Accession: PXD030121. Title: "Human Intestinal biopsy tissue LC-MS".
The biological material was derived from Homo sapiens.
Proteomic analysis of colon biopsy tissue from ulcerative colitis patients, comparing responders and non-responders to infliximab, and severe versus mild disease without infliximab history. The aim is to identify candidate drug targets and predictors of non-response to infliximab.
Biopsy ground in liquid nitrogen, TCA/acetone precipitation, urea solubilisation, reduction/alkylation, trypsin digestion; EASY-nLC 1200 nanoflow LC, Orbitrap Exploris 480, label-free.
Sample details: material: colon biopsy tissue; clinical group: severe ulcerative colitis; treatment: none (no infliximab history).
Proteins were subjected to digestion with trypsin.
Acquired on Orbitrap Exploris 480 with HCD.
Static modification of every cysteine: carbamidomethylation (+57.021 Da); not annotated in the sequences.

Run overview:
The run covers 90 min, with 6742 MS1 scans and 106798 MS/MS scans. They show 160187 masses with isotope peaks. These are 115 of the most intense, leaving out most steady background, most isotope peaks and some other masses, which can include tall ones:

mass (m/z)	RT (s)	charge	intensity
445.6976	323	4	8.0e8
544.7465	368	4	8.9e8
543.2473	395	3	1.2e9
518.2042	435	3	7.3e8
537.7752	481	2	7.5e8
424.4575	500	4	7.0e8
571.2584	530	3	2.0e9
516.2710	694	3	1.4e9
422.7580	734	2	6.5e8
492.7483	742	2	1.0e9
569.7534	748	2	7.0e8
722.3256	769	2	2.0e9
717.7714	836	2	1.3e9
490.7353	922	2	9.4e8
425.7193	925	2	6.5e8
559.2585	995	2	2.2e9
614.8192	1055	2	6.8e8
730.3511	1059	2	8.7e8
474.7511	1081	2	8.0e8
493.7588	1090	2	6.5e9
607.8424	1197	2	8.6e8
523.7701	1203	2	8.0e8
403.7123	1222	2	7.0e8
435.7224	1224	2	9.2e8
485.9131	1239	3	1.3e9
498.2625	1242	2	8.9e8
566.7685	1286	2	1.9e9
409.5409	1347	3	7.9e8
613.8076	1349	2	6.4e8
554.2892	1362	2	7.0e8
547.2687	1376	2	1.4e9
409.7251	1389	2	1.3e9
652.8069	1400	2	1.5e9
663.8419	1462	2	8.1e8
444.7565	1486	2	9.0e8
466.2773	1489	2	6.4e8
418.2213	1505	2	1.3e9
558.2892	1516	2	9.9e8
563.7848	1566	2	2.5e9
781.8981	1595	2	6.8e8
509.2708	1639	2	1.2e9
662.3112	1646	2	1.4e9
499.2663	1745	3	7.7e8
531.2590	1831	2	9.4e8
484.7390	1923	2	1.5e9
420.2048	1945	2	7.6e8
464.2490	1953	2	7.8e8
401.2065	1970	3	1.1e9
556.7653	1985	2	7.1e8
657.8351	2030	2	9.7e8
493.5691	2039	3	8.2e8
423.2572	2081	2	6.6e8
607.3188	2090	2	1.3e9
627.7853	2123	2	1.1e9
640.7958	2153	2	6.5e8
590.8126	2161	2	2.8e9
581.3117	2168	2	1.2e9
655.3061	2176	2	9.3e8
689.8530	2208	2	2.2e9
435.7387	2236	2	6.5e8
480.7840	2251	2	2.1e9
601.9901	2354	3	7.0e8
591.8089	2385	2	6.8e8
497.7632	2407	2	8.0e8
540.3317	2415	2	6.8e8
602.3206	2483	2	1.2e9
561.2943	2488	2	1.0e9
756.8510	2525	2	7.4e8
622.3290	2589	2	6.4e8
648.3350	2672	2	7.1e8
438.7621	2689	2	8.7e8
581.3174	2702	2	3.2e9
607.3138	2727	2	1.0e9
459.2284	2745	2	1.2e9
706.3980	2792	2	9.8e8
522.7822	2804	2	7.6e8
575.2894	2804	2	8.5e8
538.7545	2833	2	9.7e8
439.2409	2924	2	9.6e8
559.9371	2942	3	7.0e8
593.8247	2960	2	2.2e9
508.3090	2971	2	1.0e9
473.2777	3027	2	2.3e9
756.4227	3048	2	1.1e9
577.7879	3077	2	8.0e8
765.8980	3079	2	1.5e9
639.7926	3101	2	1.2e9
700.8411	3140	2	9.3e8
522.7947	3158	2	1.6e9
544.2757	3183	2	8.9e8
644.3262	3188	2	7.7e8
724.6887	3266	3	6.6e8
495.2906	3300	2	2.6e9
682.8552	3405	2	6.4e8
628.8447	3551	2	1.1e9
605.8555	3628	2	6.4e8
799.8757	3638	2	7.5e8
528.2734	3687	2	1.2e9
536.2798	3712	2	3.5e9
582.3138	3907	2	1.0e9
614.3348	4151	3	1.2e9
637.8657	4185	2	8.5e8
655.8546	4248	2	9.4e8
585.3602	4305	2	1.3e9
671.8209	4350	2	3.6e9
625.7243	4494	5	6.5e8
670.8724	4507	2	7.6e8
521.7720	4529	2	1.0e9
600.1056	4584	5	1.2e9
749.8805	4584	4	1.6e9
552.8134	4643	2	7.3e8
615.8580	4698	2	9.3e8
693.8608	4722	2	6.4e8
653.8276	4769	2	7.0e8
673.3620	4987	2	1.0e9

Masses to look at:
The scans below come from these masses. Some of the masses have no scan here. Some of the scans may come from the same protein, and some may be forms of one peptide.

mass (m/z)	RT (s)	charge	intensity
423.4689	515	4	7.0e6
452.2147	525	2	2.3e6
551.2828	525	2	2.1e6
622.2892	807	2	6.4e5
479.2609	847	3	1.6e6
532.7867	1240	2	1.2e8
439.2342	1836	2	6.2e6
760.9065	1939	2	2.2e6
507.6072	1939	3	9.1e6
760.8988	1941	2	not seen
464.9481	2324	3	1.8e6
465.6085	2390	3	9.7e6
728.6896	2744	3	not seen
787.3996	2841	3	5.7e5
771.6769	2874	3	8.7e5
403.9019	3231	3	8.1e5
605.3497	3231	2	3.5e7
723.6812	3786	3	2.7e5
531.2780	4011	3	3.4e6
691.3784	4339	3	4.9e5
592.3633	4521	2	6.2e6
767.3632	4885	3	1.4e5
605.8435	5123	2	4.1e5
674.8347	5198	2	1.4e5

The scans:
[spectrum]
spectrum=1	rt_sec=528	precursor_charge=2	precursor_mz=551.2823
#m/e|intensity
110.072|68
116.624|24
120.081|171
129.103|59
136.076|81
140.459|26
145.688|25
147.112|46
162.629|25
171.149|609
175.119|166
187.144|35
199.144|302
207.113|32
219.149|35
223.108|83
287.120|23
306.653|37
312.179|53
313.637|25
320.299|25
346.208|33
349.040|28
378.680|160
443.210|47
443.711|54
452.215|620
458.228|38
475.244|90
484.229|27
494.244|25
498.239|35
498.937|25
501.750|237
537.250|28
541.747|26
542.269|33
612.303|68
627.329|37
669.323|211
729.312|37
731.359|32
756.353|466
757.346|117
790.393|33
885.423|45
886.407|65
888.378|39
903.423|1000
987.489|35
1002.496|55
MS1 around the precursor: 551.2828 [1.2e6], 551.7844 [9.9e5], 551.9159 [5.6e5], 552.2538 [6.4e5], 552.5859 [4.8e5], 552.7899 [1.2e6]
Putative peptide: VVFSGHYHR
Reliability: near certain
Protein: Serine/threonine-protein phosphatase CPPED1 (CPPED1, Q9BRF8)
Explained peaks: 903.423 y7, 452.215 y7^2+, 171.149 a2, 756.353 y6, 199.144 b2, 501.750 y8^2+, 669.323 y5, 120.081 imm(F), 175.119 y1, 378.680 y6^2+, 475.244 y3, 136.076 imm(Y), 110.072 imm(H), 612.303 y4, 886.407 y7-NH3, 1002.496 y8, 312.179 y2, 443.210 y7-H2O^2+, 885.423 y7-H2O, 627.329 b6, 306.653 y4^2+, 542.269 p-H2O^2+, 790.393 b7, 346.208 b3

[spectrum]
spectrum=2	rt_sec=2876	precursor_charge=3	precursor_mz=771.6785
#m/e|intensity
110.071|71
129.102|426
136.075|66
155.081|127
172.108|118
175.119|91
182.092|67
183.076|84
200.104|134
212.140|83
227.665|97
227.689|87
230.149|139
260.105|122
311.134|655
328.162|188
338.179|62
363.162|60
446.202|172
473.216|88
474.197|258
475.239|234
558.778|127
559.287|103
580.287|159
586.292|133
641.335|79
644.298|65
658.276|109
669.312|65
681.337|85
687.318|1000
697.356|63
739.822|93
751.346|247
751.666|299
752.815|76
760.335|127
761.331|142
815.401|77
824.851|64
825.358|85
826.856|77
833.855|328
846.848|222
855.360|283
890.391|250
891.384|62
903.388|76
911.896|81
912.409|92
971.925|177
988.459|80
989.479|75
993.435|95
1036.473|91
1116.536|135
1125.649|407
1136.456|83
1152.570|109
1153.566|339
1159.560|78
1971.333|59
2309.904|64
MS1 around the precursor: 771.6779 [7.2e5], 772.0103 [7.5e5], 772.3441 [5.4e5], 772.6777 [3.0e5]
Putative peptide: QAQYLGMSCDGPFK[+43.0058]PDHYR
Reliability: likely
Protein: Adenosylhomocysteinase (AHCY, P23526), if the peptide is right
Explained peaks: 687.318 y5, 311.134 b3-NH3, 855.360 y14^2+, 474.197 b4-NH3, 475.239 y3, 846.848 y14-NH3^2+, 328.162 b3, 580.287 y9^2+, 761.331 y12^2+, 200.104 b2, 586.292 b5-H2O, 155.081 internal GP, 172.108 a2, 993.435 y16^2+, 175.119 y1, 473.216 b4-H2O, 183.076 b2-NH3, 1136.456 b10-H2O, 911.896 y15^2+, 988.459 y7-NH3, 1159.560 y9, 826.856 y13^2+, 752.815 y12-NH3^2+, 903.388 y15-NH3^2+, 110.071 imm(H), 182.092 b2-H2O, 136.075 imm(Y), 669.312 y5-H2O, 644.298 b6-NH3, 338.179 y2

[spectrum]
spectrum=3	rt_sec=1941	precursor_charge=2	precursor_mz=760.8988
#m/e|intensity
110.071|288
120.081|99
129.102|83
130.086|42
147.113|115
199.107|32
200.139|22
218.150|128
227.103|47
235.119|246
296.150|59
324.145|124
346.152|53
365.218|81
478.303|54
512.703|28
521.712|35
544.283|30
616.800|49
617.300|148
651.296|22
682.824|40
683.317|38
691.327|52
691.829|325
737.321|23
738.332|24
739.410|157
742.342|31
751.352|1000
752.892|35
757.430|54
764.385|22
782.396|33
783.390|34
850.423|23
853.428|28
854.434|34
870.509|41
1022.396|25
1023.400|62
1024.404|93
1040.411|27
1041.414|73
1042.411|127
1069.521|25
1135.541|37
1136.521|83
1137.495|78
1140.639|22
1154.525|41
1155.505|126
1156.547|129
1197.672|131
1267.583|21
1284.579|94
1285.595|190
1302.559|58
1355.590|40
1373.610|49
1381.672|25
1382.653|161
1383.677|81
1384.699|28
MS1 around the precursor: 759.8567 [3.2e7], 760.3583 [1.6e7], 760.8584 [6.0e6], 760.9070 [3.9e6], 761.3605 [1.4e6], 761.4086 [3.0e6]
Putative peptide: HWGGNVLGPK[+43.0058]SVAR
Reliability: long shot
Protein: Large ribosomal subunit protein eL8 (RPL7A, P62424), if the peptide is right
Explained peaks: 110.071 imm(H), 739.410 y7-H2O, 1197.672 y12, 324.145 b2, 296.150 a2, 757.430 y7, 870.509 y8, 651.296 b6, 764.385 b7, 1140.639 y11

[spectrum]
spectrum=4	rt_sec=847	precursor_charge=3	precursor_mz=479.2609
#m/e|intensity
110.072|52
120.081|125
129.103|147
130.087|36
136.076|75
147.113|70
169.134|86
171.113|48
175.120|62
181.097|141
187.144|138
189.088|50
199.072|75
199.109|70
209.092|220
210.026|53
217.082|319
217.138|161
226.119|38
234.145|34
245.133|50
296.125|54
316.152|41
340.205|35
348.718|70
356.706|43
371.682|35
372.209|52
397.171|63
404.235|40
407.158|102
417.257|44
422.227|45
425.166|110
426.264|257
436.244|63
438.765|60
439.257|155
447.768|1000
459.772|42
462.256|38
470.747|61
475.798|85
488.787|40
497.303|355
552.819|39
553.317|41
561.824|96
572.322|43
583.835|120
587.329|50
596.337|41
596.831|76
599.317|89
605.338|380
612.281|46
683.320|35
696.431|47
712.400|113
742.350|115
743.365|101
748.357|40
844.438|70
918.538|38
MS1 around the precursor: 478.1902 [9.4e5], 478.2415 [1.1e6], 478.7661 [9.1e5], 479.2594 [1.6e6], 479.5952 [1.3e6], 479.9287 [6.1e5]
Putative peptide: EPSEVPTPK[+43.0058]RPR
Reliability: likely
Protein: High mobility group protein HMG-I/HMG-Y (HMGA1, P17096), if the peptide is right
Explained peaks: 447.768 y7^2+, 605.338 y10^2+, 497.303 y8^2+, 217.082 internal SE, 209.092 b2-H2O, 439.257 y7-NH3^2+, 425.166 b4-H2O, 561.824 y9^2+, 596.831 y10-NH3^2+, 199.072 internal SE-H2O, 348.718 y5^2+, 199.109 a2, 436.244 y11^3+, 175.120 y1, 438.765 y7-H2O^2+, 296.125 b3-H2O, 189.088 internal SE-CO, 696.431 y5, 596.337 y10-H2O^2+, 553.317 y9-NH3^2+, 316.152 internal SEV, 488.787 y8-NH3^2+, 552.819 y9-H2O^2+, 340.205 y5-NH3^2+

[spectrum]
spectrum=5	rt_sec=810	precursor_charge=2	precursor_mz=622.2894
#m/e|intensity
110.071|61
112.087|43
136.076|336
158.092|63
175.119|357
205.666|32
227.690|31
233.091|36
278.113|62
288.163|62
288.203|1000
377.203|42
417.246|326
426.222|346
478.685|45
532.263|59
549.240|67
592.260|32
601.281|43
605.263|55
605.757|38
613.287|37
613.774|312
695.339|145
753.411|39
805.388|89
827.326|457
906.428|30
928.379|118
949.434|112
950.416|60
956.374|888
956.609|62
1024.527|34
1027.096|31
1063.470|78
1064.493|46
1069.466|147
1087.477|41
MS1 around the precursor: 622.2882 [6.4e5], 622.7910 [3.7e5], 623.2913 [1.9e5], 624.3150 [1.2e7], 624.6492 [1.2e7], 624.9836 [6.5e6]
Putative peptide: YNDRYDEIR
Reliability: near certain
Protein: Large ribosomal subunit protein eL8 (RPL7A, P62424)
Explained peaks: 288.203 y2, 956.374 b7, 827.326 b6, 175.119 y1, 426.222 y6^2+, 136.076 imm(Y), 417.246 y3, 613.774 p-NH3^2+, 1069.466 b8, 695.339 y5, 928.379 a7, 949.434 y7-NH3, 1063.470 y8-NH3, 549.240 b4, 158.092 y1-NH3, 278.113 b2, 478.685 b7^2+, 112.087 imm(R-NH3), 613.287 p-H2O^2+

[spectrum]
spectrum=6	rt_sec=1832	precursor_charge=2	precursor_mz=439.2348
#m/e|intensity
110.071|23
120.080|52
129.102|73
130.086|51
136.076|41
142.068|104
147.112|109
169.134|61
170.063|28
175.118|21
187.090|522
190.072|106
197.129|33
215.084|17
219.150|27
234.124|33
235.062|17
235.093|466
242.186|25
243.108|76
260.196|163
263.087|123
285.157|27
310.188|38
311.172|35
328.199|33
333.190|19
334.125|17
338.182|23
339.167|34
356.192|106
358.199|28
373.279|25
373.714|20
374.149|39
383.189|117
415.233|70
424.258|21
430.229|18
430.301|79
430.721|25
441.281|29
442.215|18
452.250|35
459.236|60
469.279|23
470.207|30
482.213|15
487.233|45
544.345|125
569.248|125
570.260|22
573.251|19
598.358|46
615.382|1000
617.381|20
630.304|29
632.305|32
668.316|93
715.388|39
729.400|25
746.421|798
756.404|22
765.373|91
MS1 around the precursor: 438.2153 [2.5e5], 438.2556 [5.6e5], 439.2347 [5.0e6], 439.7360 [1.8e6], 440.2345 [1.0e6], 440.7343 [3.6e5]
Putative peptide: MMANGILK
Reliability: near certain
Protein: Adenosylhomocysteinase (AHCY, P23526)
Explained peaks: 615.382 y6, 746.421 y7, 235.093 a2, 260.196 y2, 544.345 y5, 263.087 b2, 147.112 y1, 356.192 internal ANGI, 430.301 y4, 243.108 internal ANG, 129.102 y1-H2O, 130.086 y1-NH3, 598.358 y6-NH3, 374.149 internal MANG, 285.157 internal NGI, 729.400 y7-NH3, 373.279 y3, 242.186 y2-H2O, 430.721 p-NH3^2+, 373.714 y7^2+, 430.229 p-H2O^2+, 334.125 b3

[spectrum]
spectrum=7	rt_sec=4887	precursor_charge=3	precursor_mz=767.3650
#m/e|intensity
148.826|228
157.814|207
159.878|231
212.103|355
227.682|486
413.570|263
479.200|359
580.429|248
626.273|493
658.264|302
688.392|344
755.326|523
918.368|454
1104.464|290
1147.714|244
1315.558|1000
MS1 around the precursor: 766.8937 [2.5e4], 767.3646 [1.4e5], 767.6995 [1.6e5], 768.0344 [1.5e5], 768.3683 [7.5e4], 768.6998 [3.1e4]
Putative peptide: QFLLSPAEVPNWYEFSGCR
Reliability: very likely
Protein: Beta/gamma crystallin domain-containing protein 1 (CRYBG1, Q9Y4K1)
Explained peaks: 1315.558 y10, 755.326 y6, 626.273 y5, 918.368 y7, 479.200 y4, 212.103 internal PN, 1104.464 y8

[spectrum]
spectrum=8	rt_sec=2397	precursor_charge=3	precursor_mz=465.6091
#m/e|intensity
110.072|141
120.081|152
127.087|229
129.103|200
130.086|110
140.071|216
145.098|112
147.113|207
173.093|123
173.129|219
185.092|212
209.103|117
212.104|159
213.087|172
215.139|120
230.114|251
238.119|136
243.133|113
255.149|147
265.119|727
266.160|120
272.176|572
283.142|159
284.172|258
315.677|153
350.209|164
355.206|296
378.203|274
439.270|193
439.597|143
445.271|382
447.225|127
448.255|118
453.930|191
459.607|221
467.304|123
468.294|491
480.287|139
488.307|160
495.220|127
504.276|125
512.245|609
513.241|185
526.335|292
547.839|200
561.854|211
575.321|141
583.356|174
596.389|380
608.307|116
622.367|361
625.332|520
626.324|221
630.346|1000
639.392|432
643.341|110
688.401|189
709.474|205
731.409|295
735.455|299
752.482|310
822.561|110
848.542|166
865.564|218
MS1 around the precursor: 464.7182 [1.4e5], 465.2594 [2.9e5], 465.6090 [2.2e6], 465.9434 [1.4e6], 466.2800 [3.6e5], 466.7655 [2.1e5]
Putative peptide: QTATQLLK[+43.0058]LAHK
Reliability: very likely
Protein: Large ribosomal subunit protein eL8 (RPL7A, P62424)
Explained peaks: 512.245 b5-H2O, 625.332 b6-H2O, 468.294 y4, 639.392 y5, 622.367 y5-NH3, 752.482 y6, 735.455 y6-NH3, 355.206 y3, 526.335 internal QLLK[+43.0058], 284.172 y2, 230.114 b2, 459.607 p-H2O^3+, 865.564 y7, 147.113 y1, 129.103 y1-H2O, 547.839 y9^2+, 583.356 y10^2+, 213.087 b2-NH3, 848.542 y7-NH3, 283.142 b3-H2O, 212.104 b2-H2O, 110.072 imm(H), 173.093 internal TA, 266.160 y2-H2O, 209.103 internal AH, 145.098 internal TA-CO, 130.086 y1-NH3, 643.341 b6

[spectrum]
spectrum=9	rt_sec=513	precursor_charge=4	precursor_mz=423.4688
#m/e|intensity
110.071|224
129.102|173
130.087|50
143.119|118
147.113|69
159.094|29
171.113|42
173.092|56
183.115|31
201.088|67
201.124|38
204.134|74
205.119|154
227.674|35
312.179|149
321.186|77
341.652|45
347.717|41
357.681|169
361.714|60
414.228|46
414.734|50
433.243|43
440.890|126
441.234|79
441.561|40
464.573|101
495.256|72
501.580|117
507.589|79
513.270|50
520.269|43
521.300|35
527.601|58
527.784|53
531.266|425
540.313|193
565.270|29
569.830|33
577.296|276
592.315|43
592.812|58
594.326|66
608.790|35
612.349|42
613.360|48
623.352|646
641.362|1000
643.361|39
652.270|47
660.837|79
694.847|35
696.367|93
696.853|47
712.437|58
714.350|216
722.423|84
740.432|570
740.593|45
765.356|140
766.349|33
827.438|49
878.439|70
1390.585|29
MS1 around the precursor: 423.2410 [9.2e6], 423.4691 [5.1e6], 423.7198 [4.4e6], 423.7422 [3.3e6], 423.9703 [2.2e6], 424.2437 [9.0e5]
Putative peptide: VAEAHENIIHGSGATGK
Reliability: near certain
Protein: Quinone oxidoreductase (CRYZ, Q08257)
Explained peaks: 531.266 y16^3+, 577.296 y7, 110.071 imm(H), 714.350 y8, 129.102 y1-H2O, 357.681 y8^2+, 440.890 y13^3+, 143.119 a2, 464.573 y14^3+, 660.837 y13^2+, 507.589 y15^3+, 204.134 y2, 147.113 y1, 592.812 y12^2+ isotope, 527.784 y11^2+, 130.087 y1-NH3, 827.438 y9, 414.228 y9^2+, 433.243 y5, 592.315 y12^2+, 520.269 y6, 171.113 b2

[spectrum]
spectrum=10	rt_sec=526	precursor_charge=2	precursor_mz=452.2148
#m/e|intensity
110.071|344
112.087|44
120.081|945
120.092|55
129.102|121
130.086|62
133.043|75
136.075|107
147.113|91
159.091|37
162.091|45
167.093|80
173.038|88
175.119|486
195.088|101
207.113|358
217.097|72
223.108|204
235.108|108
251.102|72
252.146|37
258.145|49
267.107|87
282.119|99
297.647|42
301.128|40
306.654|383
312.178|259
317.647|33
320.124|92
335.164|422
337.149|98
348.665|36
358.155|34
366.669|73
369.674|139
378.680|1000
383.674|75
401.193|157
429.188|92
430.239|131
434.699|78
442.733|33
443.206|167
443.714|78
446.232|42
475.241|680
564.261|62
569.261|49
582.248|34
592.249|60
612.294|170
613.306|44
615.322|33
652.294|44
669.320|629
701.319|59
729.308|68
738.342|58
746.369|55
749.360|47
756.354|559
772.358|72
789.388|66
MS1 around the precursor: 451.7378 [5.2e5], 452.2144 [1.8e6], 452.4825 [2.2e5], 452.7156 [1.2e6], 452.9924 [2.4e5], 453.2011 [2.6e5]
Against scan 1, this peptide measures about 198.13 Da lighter. The two peak together, so the shorter may have broken off the longer in the ion source. Recurring here: scan 1's y1, y2, y3, y4, y4^2+, y5, y6 and y6^2+. Moved by the same mass: that scan's b6 to 429.188 (b4 here), b7 to 592.249 (b5 here).
Putative peptide: FSGHYHR
Reliability: near certain
Protein: Serine/threonine-protein phosphatase CPPED1 (CPPED1, Q9BRF8)
Explained peaks: 378.680 y6^2+, 120.081 imm(F), 475.241 y3, 669.320 y5, 756.354 y6, 175.119 y1, 335.164 y5^2+, 306.654 y4^2+, 207.113 a2, 110.071 imm(H), 312.178 y2, 612.294 y4, 443.206 p-H2O^2+, 401.193 a4, 369.674 y6-H2O^2+, 235.108 b2, 136.075 imm(Y), 195.088 internal GH, 282.119 internal SGH, 429.188 b4, 167.093 internal GH-CO, 217.097 b2-H2O, 729.308 b6, 592.249 b5, 701.319 a6, 738.342 y6-H2O, 112.087 imm(R-NH3), 652.294 y5-NH3, 301.128 internal HY

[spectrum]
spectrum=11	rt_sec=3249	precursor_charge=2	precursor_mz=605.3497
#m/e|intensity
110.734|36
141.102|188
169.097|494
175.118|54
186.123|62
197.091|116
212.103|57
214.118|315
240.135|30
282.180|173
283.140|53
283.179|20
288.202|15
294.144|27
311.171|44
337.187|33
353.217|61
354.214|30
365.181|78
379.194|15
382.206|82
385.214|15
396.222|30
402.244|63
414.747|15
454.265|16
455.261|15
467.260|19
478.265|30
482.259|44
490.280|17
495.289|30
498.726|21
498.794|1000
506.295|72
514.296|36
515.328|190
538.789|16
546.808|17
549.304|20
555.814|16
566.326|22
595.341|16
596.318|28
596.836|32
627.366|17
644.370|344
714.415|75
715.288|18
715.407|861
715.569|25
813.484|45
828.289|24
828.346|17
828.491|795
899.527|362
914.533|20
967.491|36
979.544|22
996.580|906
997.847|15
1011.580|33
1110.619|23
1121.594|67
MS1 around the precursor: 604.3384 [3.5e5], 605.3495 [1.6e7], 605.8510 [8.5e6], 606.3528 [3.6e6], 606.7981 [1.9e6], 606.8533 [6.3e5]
Putative peptide: VNPALAELNLR
Reliability: near certain
Protein: Ribonuclease inhibitor (RNH1, P13489)
Explained peaks: 498.794 y9^2+, 996.580 y9, 715.407 y6, 828.491 y7, 169.097 internal PA, 899.527 y8, 644.370 y5, 214.118 b2, 515.328 y4, 141.102 internal PA-CO, 282.180 internal PAL, 197.091 b2-NH3, 382.206 b4, 365.181 b4-NH3, 402.244 y3, 186.123 a2, 353.217 internal PALA, 212.103 internal NP, 175.118 y1, 283.140 internal NPA, 482.259 internal PALAE, 311.171 b3, 596.836 p-NH3^2+, 495.289 b5, 396.222 internal NPAL, 354.214 a4, 478.265 b5-NH3, 294.144 b3-NH3, 1110.619 y10, 566.326 b6, 283.179 a3, 549.304 b6-NH3, 546.808 y10-H2O^2+, 490.280 y9-NH3^2+, 595.341 internal PALAEL, 555.814 y10^2+, 288.202 y2, 385.214 y3-NH3, 414.747 y7^2+

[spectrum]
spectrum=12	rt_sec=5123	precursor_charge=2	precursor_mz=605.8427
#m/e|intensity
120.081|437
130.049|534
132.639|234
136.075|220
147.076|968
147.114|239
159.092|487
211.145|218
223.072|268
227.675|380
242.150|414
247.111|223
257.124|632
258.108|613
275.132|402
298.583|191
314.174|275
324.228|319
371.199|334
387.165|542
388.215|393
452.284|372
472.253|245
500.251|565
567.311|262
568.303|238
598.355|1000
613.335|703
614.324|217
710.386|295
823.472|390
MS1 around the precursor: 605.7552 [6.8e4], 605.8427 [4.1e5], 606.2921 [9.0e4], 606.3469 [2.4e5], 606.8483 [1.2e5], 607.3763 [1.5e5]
Putative peptide: WAELLPLLQQ
Reliability: near certain
Protein: Ribonuclease inhibitor (RNH1, P13489)
Explained peaks: 598.355 y5, 147.076 y1, 613.335 b5, 257.124 y2-H2O, 258.108 y2-NH3, 500.251 b4, 387.165 b3, 130.049 y1-NH3, 159.092 imm(W), 242.150 internal LQ, 275.132 y2, 388.215 y3, 823.472 b7, 452.284 internal PLLQ, 324.228 internal LLP, 710.386 b6, 314.174 internal AEL, 472.253 a4, 211.145 internal LP

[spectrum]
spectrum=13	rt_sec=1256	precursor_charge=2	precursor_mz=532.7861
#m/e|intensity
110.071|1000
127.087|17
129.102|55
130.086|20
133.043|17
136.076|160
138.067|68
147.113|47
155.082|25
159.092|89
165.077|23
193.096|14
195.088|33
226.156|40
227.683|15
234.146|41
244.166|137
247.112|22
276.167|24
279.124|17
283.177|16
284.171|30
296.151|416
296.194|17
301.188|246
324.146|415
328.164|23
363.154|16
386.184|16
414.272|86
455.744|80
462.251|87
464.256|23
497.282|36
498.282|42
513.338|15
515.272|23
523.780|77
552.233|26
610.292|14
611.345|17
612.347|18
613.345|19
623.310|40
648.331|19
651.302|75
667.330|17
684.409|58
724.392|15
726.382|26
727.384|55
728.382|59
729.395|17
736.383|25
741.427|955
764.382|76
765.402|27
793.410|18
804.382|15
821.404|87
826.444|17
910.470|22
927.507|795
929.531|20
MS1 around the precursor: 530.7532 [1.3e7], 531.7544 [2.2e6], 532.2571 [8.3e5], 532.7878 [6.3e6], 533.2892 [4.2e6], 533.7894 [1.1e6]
Putative peptide: HWGGNVLGPK
Reliability: near certain
Protein: Large ribosomal subunit protein eL8 (RPL7A, P62424)
Explained peaks: 110.071 imm(H), 741.427 y8, 927.507 y9, 296.151 a2, 324.146 b2, 301.188 y3, 244.166 y2, 159.092 imm(W), 821.404 b8, 414.272 y4, 455.744 y9-NH3^2+, 523.780 p-H2O^2+, 764.382 b7, 651.302 b6, 684.409 y7, 129.102 y1-H2O, 147.113 y1, 623.310 a6, 226.156 y2-H2O, 552.233 b5, 155.082 internal GP, 328.164 internal GGNV, 464.256 y9^2+, 130.086 y1-NH3, 793.410 a8, 127.087 internal GP-CO, 283.177 y3-H2O, 363.154 b3-H2O, 804.382 b8-NH3, 513.338 y5

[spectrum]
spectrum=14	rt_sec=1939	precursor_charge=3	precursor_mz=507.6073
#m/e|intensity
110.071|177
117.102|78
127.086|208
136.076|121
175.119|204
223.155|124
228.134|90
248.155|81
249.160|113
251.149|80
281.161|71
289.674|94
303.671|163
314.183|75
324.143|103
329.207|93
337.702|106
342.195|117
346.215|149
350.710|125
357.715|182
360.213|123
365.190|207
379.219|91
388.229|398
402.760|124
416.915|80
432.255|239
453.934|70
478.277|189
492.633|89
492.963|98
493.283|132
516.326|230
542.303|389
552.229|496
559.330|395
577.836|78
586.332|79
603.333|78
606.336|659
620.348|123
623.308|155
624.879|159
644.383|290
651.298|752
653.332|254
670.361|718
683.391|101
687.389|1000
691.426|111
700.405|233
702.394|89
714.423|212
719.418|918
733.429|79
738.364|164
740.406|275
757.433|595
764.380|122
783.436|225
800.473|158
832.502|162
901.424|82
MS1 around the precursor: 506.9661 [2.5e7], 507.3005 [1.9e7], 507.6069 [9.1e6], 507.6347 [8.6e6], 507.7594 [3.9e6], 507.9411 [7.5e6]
Compared with scan 13, the neutral mass is about 456.24 Da heavier. Shared peaks include scan 13's b2, b5, b6 and b7. Shifted by that mass: scan 13's y2 to 700.405 (y6 here), y3 to 757.433 (y7 here).
Putative peptide: HWGGNVLGPK[+43.0058]SVAR
Reliability: very likely
Protein: Large ribosomal subunit protein eL8 (RPL7A, P62424)
Explained peaks: 651.298 b6, 757.433 y7, 552.229 b5, 740.406 y7-NH3, 432.255 y4, 700.405 y6, 175.119 y1, 110.071 imm(H), 350.710 y6^2+, 764.380 b7, 342.195 y6-NH3^2+, 324.143 b2, 683.391 y6-NH3, 379.219 y7^2+, 901.424 b9-NH3, 586.332 y5-NH3

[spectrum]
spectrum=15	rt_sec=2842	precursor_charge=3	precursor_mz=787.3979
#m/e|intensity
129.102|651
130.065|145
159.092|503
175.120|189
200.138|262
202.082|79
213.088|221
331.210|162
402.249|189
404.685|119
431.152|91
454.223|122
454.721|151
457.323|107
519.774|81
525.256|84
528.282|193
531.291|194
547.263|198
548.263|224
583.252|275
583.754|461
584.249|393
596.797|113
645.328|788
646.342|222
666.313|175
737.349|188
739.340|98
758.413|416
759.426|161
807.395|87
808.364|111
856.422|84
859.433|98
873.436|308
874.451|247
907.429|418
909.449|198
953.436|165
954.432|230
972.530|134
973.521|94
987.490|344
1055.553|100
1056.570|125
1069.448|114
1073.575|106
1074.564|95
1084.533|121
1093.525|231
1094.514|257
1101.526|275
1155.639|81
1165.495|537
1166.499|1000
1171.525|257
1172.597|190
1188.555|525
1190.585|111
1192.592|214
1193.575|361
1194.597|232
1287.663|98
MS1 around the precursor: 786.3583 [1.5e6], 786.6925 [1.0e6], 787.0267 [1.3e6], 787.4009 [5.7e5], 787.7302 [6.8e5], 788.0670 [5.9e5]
Putative peptide: AKPDFK[+43.0058]ELTVSNNDINEAGVR
Reliability: likely
Competing matches: AK[+43.0058]PDFKELTVSNNDINEAGVR (long shot)
Protein: Ribonuclease inhibitor (RNH1, P13489)
Explained peaks (top candidate): 645.328 y6, 1188.555 y11, 758.413 y7, 987.490 y9, 873.436 y8, 1101.526 y10, 200.138 b2, 1171.525 y11-NH3, 1093.525 b20^2+, 531.291 y5, 528.282 b9-H2O^2+, 175.120 y1, 402.249 y4, 331.210 y3, 972.530 b8, 1084.533 b20-H2O^2+, 1073.575 b9, 1055.553 b9-H2O, 859.433 b7, 431.152 internal SNND, 807.395 y15-NH3^2+, 856.422 y8-NH3

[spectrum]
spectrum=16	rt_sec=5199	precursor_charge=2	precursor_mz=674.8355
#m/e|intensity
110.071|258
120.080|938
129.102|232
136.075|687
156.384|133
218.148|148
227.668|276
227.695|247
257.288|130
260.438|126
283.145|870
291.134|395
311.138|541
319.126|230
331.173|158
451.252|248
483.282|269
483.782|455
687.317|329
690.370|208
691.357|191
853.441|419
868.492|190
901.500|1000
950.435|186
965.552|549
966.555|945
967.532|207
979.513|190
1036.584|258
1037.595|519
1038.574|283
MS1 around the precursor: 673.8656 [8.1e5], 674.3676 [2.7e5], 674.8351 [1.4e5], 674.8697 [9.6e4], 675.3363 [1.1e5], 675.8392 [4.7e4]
Putative peptide: no confident match

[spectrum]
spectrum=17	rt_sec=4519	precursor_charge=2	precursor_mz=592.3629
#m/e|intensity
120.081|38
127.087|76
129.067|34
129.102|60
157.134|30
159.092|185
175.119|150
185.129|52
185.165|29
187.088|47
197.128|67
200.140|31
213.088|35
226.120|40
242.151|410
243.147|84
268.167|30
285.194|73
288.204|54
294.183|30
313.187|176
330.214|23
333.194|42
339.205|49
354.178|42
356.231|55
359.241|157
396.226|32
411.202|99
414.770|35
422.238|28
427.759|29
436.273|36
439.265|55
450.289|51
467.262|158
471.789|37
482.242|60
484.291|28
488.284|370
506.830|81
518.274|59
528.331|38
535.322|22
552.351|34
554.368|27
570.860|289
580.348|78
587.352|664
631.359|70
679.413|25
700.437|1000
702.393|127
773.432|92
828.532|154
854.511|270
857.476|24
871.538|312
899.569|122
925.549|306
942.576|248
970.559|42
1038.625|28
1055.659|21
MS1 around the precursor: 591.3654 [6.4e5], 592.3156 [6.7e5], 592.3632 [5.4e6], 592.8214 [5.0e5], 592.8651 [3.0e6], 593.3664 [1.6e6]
Putative peptide: GALAK[+43.0058]LVEAIR
Reliability: very likely
Protein: Large ribosomal subunit protein eL8 (RPL7A, P62424)
Explained peaks: 700.437 y6, 587.352 y5, 242.151 b3, 488.284 y4, 871.538 y7, 925.549 y8-NH3, 854.511 y7-NH3, 942.576 y8, 313.187 b4, 467.262 b5-NH3, 359.241 y3, 175.119 y1, 243.147 internal AK[+43.0058], 580.348 b6-NH3, 285.194 a4, 356.231 internal LAK[+43.0058], 288.204 y2, 185.129 internal AL, 528.331 y9^2+, 471.789 y8^2+, 436.273 y7^2+, 129.067 b2, 294.183 y5^2+, 157.134 internal AL-CO, 427.759 y7-NH3^2+, 484.291 b5, 1038.625 y9-NH3, 679.413 b7-NH3, 1055.659 y9

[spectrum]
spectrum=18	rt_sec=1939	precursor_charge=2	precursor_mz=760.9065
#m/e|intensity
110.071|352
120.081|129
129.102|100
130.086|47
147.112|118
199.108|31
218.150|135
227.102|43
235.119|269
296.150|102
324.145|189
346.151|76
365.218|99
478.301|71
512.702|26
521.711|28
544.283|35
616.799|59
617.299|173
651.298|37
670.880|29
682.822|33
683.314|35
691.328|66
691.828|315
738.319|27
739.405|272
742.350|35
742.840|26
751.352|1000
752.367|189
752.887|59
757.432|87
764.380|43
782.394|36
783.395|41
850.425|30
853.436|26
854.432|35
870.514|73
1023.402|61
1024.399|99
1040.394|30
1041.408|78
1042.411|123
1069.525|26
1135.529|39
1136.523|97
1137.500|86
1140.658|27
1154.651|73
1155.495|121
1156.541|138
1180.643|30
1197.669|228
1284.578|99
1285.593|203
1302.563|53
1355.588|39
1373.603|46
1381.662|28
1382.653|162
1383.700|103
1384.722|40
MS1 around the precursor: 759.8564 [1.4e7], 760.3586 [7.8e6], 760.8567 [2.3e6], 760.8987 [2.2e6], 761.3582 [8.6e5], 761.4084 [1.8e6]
Putative peptide: HWGGNVLGPK[+43.0058]SVAR
Reliability: toss-up
Protein: Large ribosomal subunit protein eL8 (RPL7A, P62424), if the peptide is right
Explained peaks: 110.071 imm(H), 1197.669 y12, 324.145 b2, 296.150 a2, 757.432 y7, 870.514 y8, 764.380 b7, 651.298 b6, 1180.643 y12-NH3

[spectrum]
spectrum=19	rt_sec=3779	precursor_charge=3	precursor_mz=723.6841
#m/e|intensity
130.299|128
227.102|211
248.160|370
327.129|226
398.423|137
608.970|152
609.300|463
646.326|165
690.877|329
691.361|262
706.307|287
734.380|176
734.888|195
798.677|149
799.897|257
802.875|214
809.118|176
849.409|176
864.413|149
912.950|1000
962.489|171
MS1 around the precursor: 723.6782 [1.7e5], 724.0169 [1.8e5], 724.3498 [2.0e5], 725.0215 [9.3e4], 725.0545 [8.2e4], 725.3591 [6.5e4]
Putative peptide: ESQPEMSPALHLMQNLDTK
Reliability: very likely
Protein: Beta/gamma crystallin domain-containing protein 1 (CRYBG1, Q9Y4K1)
Explained peaks: 912.950 y16^2+, 248.160 y2, 690.877 y12^2+, 799.897 y14^2+, 327.129 b3-H2O, 227.102 internal PE, 734.380 y13^2+, 849.409 y7, 962.489 y8, 608.970 y16^3+, 864.413 y15^2+

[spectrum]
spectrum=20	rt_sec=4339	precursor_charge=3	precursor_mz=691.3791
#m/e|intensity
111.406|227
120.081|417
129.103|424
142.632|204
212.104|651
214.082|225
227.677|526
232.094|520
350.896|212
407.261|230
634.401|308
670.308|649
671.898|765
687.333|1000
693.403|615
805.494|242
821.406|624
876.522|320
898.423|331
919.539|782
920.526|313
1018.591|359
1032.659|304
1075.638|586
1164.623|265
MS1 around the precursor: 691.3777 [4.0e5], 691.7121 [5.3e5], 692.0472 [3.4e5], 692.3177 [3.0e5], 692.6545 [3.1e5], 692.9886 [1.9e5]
Putative peptide: SGSLENVPNVGVNK[+43.0058]NIFLK
Reliability: very likely
Protein: Biliverdin reductase A (BLVRA, P53004)
Explained peaks: 687.333 b7, 919.539 y7, 212.104 internal PN, 670.308 b7-NH3, 693.403 y12^2+, 1075.638 y9, 232.094 b3, 129.103 y1-H2O, 120.081 imm(F), 1018.591 y8, 898.423 b9, 634.401 y5, 805.494 y6, 407.261 y3, 214.082 b3-H2O

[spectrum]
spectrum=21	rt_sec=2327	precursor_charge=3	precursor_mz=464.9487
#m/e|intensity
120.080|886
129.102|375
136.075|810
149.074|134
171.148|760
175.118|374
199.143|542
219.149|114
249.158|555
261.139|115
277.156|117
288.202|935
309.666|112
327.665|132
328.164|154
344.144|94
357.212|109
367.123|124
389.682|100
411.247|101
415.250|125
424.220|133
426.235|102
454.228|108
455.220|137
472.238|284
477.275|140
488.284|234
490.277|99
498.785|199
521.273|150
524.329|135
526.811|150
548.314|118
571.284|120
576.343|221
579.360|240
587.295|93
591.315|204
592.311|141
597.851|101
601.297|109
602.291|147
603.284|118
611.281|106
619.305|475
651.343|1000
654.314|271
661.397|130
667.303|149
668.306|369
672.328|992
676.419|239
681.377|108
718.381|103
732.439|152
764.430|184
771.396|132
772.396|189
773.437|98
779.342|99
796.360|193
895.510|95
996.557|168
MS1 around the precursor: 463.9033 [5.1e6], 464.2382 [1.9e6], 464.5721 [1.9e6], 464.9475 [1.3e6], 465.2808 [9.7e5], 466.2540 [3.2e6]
Putative peptide: VVVVTAEK[+43.0058]IVHR
Reliability: likely
Protein: Serine/threonine-protein phosphatase CPPED1 (CPPED1, Q9BRF8), if the peptide is right
Explained peaks: 171.148 a2, 199.143 b2, 175.118 y1, 498.785 y8^2+, 996.557 y8, 524.329 y4, 548.314 y9^2+, 597.851 y10^2+, 411.247 y3, 895.510 y7

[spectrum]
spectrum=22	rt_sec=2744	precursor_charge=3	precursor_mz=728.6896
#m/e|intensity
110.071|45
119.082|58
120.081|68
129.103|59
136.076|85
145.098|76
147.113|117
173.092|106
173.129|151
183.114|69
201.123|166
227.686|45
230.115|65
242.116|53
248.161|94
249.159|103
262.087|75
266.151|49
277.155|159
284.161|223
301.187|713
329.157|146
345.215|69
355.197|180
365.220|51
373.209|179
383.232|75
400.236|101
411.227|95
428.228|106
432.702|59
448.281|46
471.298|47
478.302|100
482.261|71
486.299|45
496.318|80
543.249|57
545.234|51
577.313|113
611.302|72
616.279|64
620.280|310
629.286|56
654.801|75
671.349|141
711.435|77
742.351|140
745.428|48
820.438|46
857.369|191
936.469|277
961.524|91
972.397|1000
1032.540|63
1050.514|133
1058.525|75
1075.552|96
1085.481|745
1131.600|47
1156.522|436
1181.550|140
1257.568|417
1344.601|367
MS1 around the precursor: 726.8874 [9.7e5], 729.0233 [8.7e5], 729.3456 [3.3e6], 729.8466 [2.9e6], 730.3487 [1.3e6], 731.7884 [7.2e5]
Putative peptide: TCTTVAFTQVNSEDKGALAK[+43.0058]
Reliability: long shot
Competing matches: TCTTVAFTQVNSEDK[+43.0058]GALAK (long shot)
Protein: Large ribosomal subunit protein eL8 (RPL7A, P62424), if the peptide is right
Explained peaks (top candidate): 373.209 y7^2+, 173.092 y1-NH3, 1075.552 y10, 1058.525 y10-NH3, 262.087 b2, 120.081 imm(F), 616.279 b6-H2O, 545.234 b5-H2O, 745.428 y7

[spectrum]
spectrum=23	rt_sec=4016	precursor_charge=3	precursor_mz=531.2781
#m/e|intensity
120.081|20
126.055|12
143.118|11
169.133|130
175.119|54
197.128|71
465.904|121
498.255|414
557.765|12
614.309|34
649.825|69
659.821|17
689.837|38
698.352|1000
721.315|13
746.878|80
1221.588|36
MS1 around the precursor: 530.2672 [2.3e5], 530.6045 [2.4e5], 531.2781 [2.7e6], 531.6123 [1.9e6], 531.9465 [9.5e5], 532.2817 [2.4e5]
Putative peptide: VPPAINQFTQALDR and a sodium ion in place of a proton (+21.982 Da), position not fixed by the fragments
Reliability: toss-up
Protein: Large ribosomal subunit protein eL8 (RPL7A, P62424), if the peptide is right
Explained peaks: 698.352 y12^2+, 498.255 y13^3+, 169.133 a2, 465.904 y12^3+, 746.878 y13^2+, 197.128 b2, 649.825 y11^2+, 175.119 y1, 689.837 y12-NH3^2+, 614.309 y10^2+, 120.081 imm(F), 557.765 y9^2+

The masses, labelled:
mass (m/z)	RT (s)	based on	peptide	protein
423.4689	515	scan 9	VAEAHENIIHGSGATGK	CRYZ
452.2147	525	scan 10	FSGHYHR	CPPED1
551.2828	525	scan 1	VVFSGHYHR	CPPED1
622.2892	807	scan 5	YNDRYDEIR	RPL7A
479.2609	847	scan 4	EPSEVPTPK[+43.0058]RPR (uncertain)	HMGA1, if the peptide is right
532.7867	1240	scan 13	HWGGNVLGPK	RPL7A
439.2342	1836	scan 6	MMANGILK	AHCY
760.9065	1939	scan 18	HWGGNVLGPK[+43.0058]SVAR (only a guess)	RPL7A, if the peptide is right
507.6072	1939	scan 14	HWGGNVLGPK[+43.0058]SVAR	RPL7A
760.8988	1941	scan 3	HWGGNVLGPK[+43.0058]SVAR (only a guess)	RPL7A, if the peptide is right
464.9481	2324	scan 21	VVVVTAEK[+43.0058]IVHR (uncertain)	CPPED1, if the peptide is right
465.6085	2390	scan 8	QTATQLLK[+43.0058]LAHK	RPL7A
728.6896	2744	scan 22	TCTTVAFTQVNSEDKGALAK[+43.0058] (only a guess)	RPL7A, if the peptide is right
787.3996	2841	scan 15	AKPDFK[+43.0058]ELTVSNNDINEAGVR (site uncertain)	RNH1
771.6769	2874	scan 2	QAQYLGMSCDGPFK[+43.0058]PDHYR (uncertain)	AHCY, if the peptide is right
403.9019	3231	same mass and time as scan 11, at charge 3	VNPALAELNLR	RNH1
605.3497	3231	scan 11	VNPALAELNLR	RNH1
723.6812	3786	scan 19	ESQPEMSPALHLMQNLDTK	CRYBG1
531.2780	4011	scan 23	VPPAINQFTQALDR, carrying a sodium ion in place of a proton (+21.982 Da) at an undetermined site (only a guess)	RPL7A, if the peptide is right
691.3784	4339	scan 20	SGSLENVPNVGVNK[+43.0058]NIFLK	BLVRA
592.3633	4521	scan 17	GALAK[+43.0058]LVEAIR	RPL7A
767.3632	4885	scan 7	QFLLSPAEVPNWYEFSGCR	CRYBG1
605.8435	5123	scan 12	WAELLPLLQQ	RNH1
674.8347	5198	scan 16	unassigned	-

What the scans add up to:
- Scans 1 and 10: 2 peptides of Serine/threonine-protein phosphatase CPPED1 (CPPED1, Q9BRF8). These scans cover residues 242-250 of its 314 residues. Scan 21 may belong here too.
- Scans 5, 8, 13, 14 and 17: 5 peptides of Large ribosomal subunit protein eL8 (RPL7A, P62424). These scans cover residues 90-101, 213-223, 226-234 and 236-249 of its 266 residues. Scans 3, 18, 22 and 23 may belong here too.
- Scans 7 and 19: 2 peptides of Beta/gamma crystallin domain-containing protein 1 (CRYBG1, Q9Y4K1). These scans cover residues 1166-1184 and 1965-1983 of its 2131 residues.
- Scans 11, 12 and 15: 3 peptides of Ribonuclease inhibitor (RNH1, P13489). These scans cover residues 20-29, 54-64 and 168-188 of its 461 residues.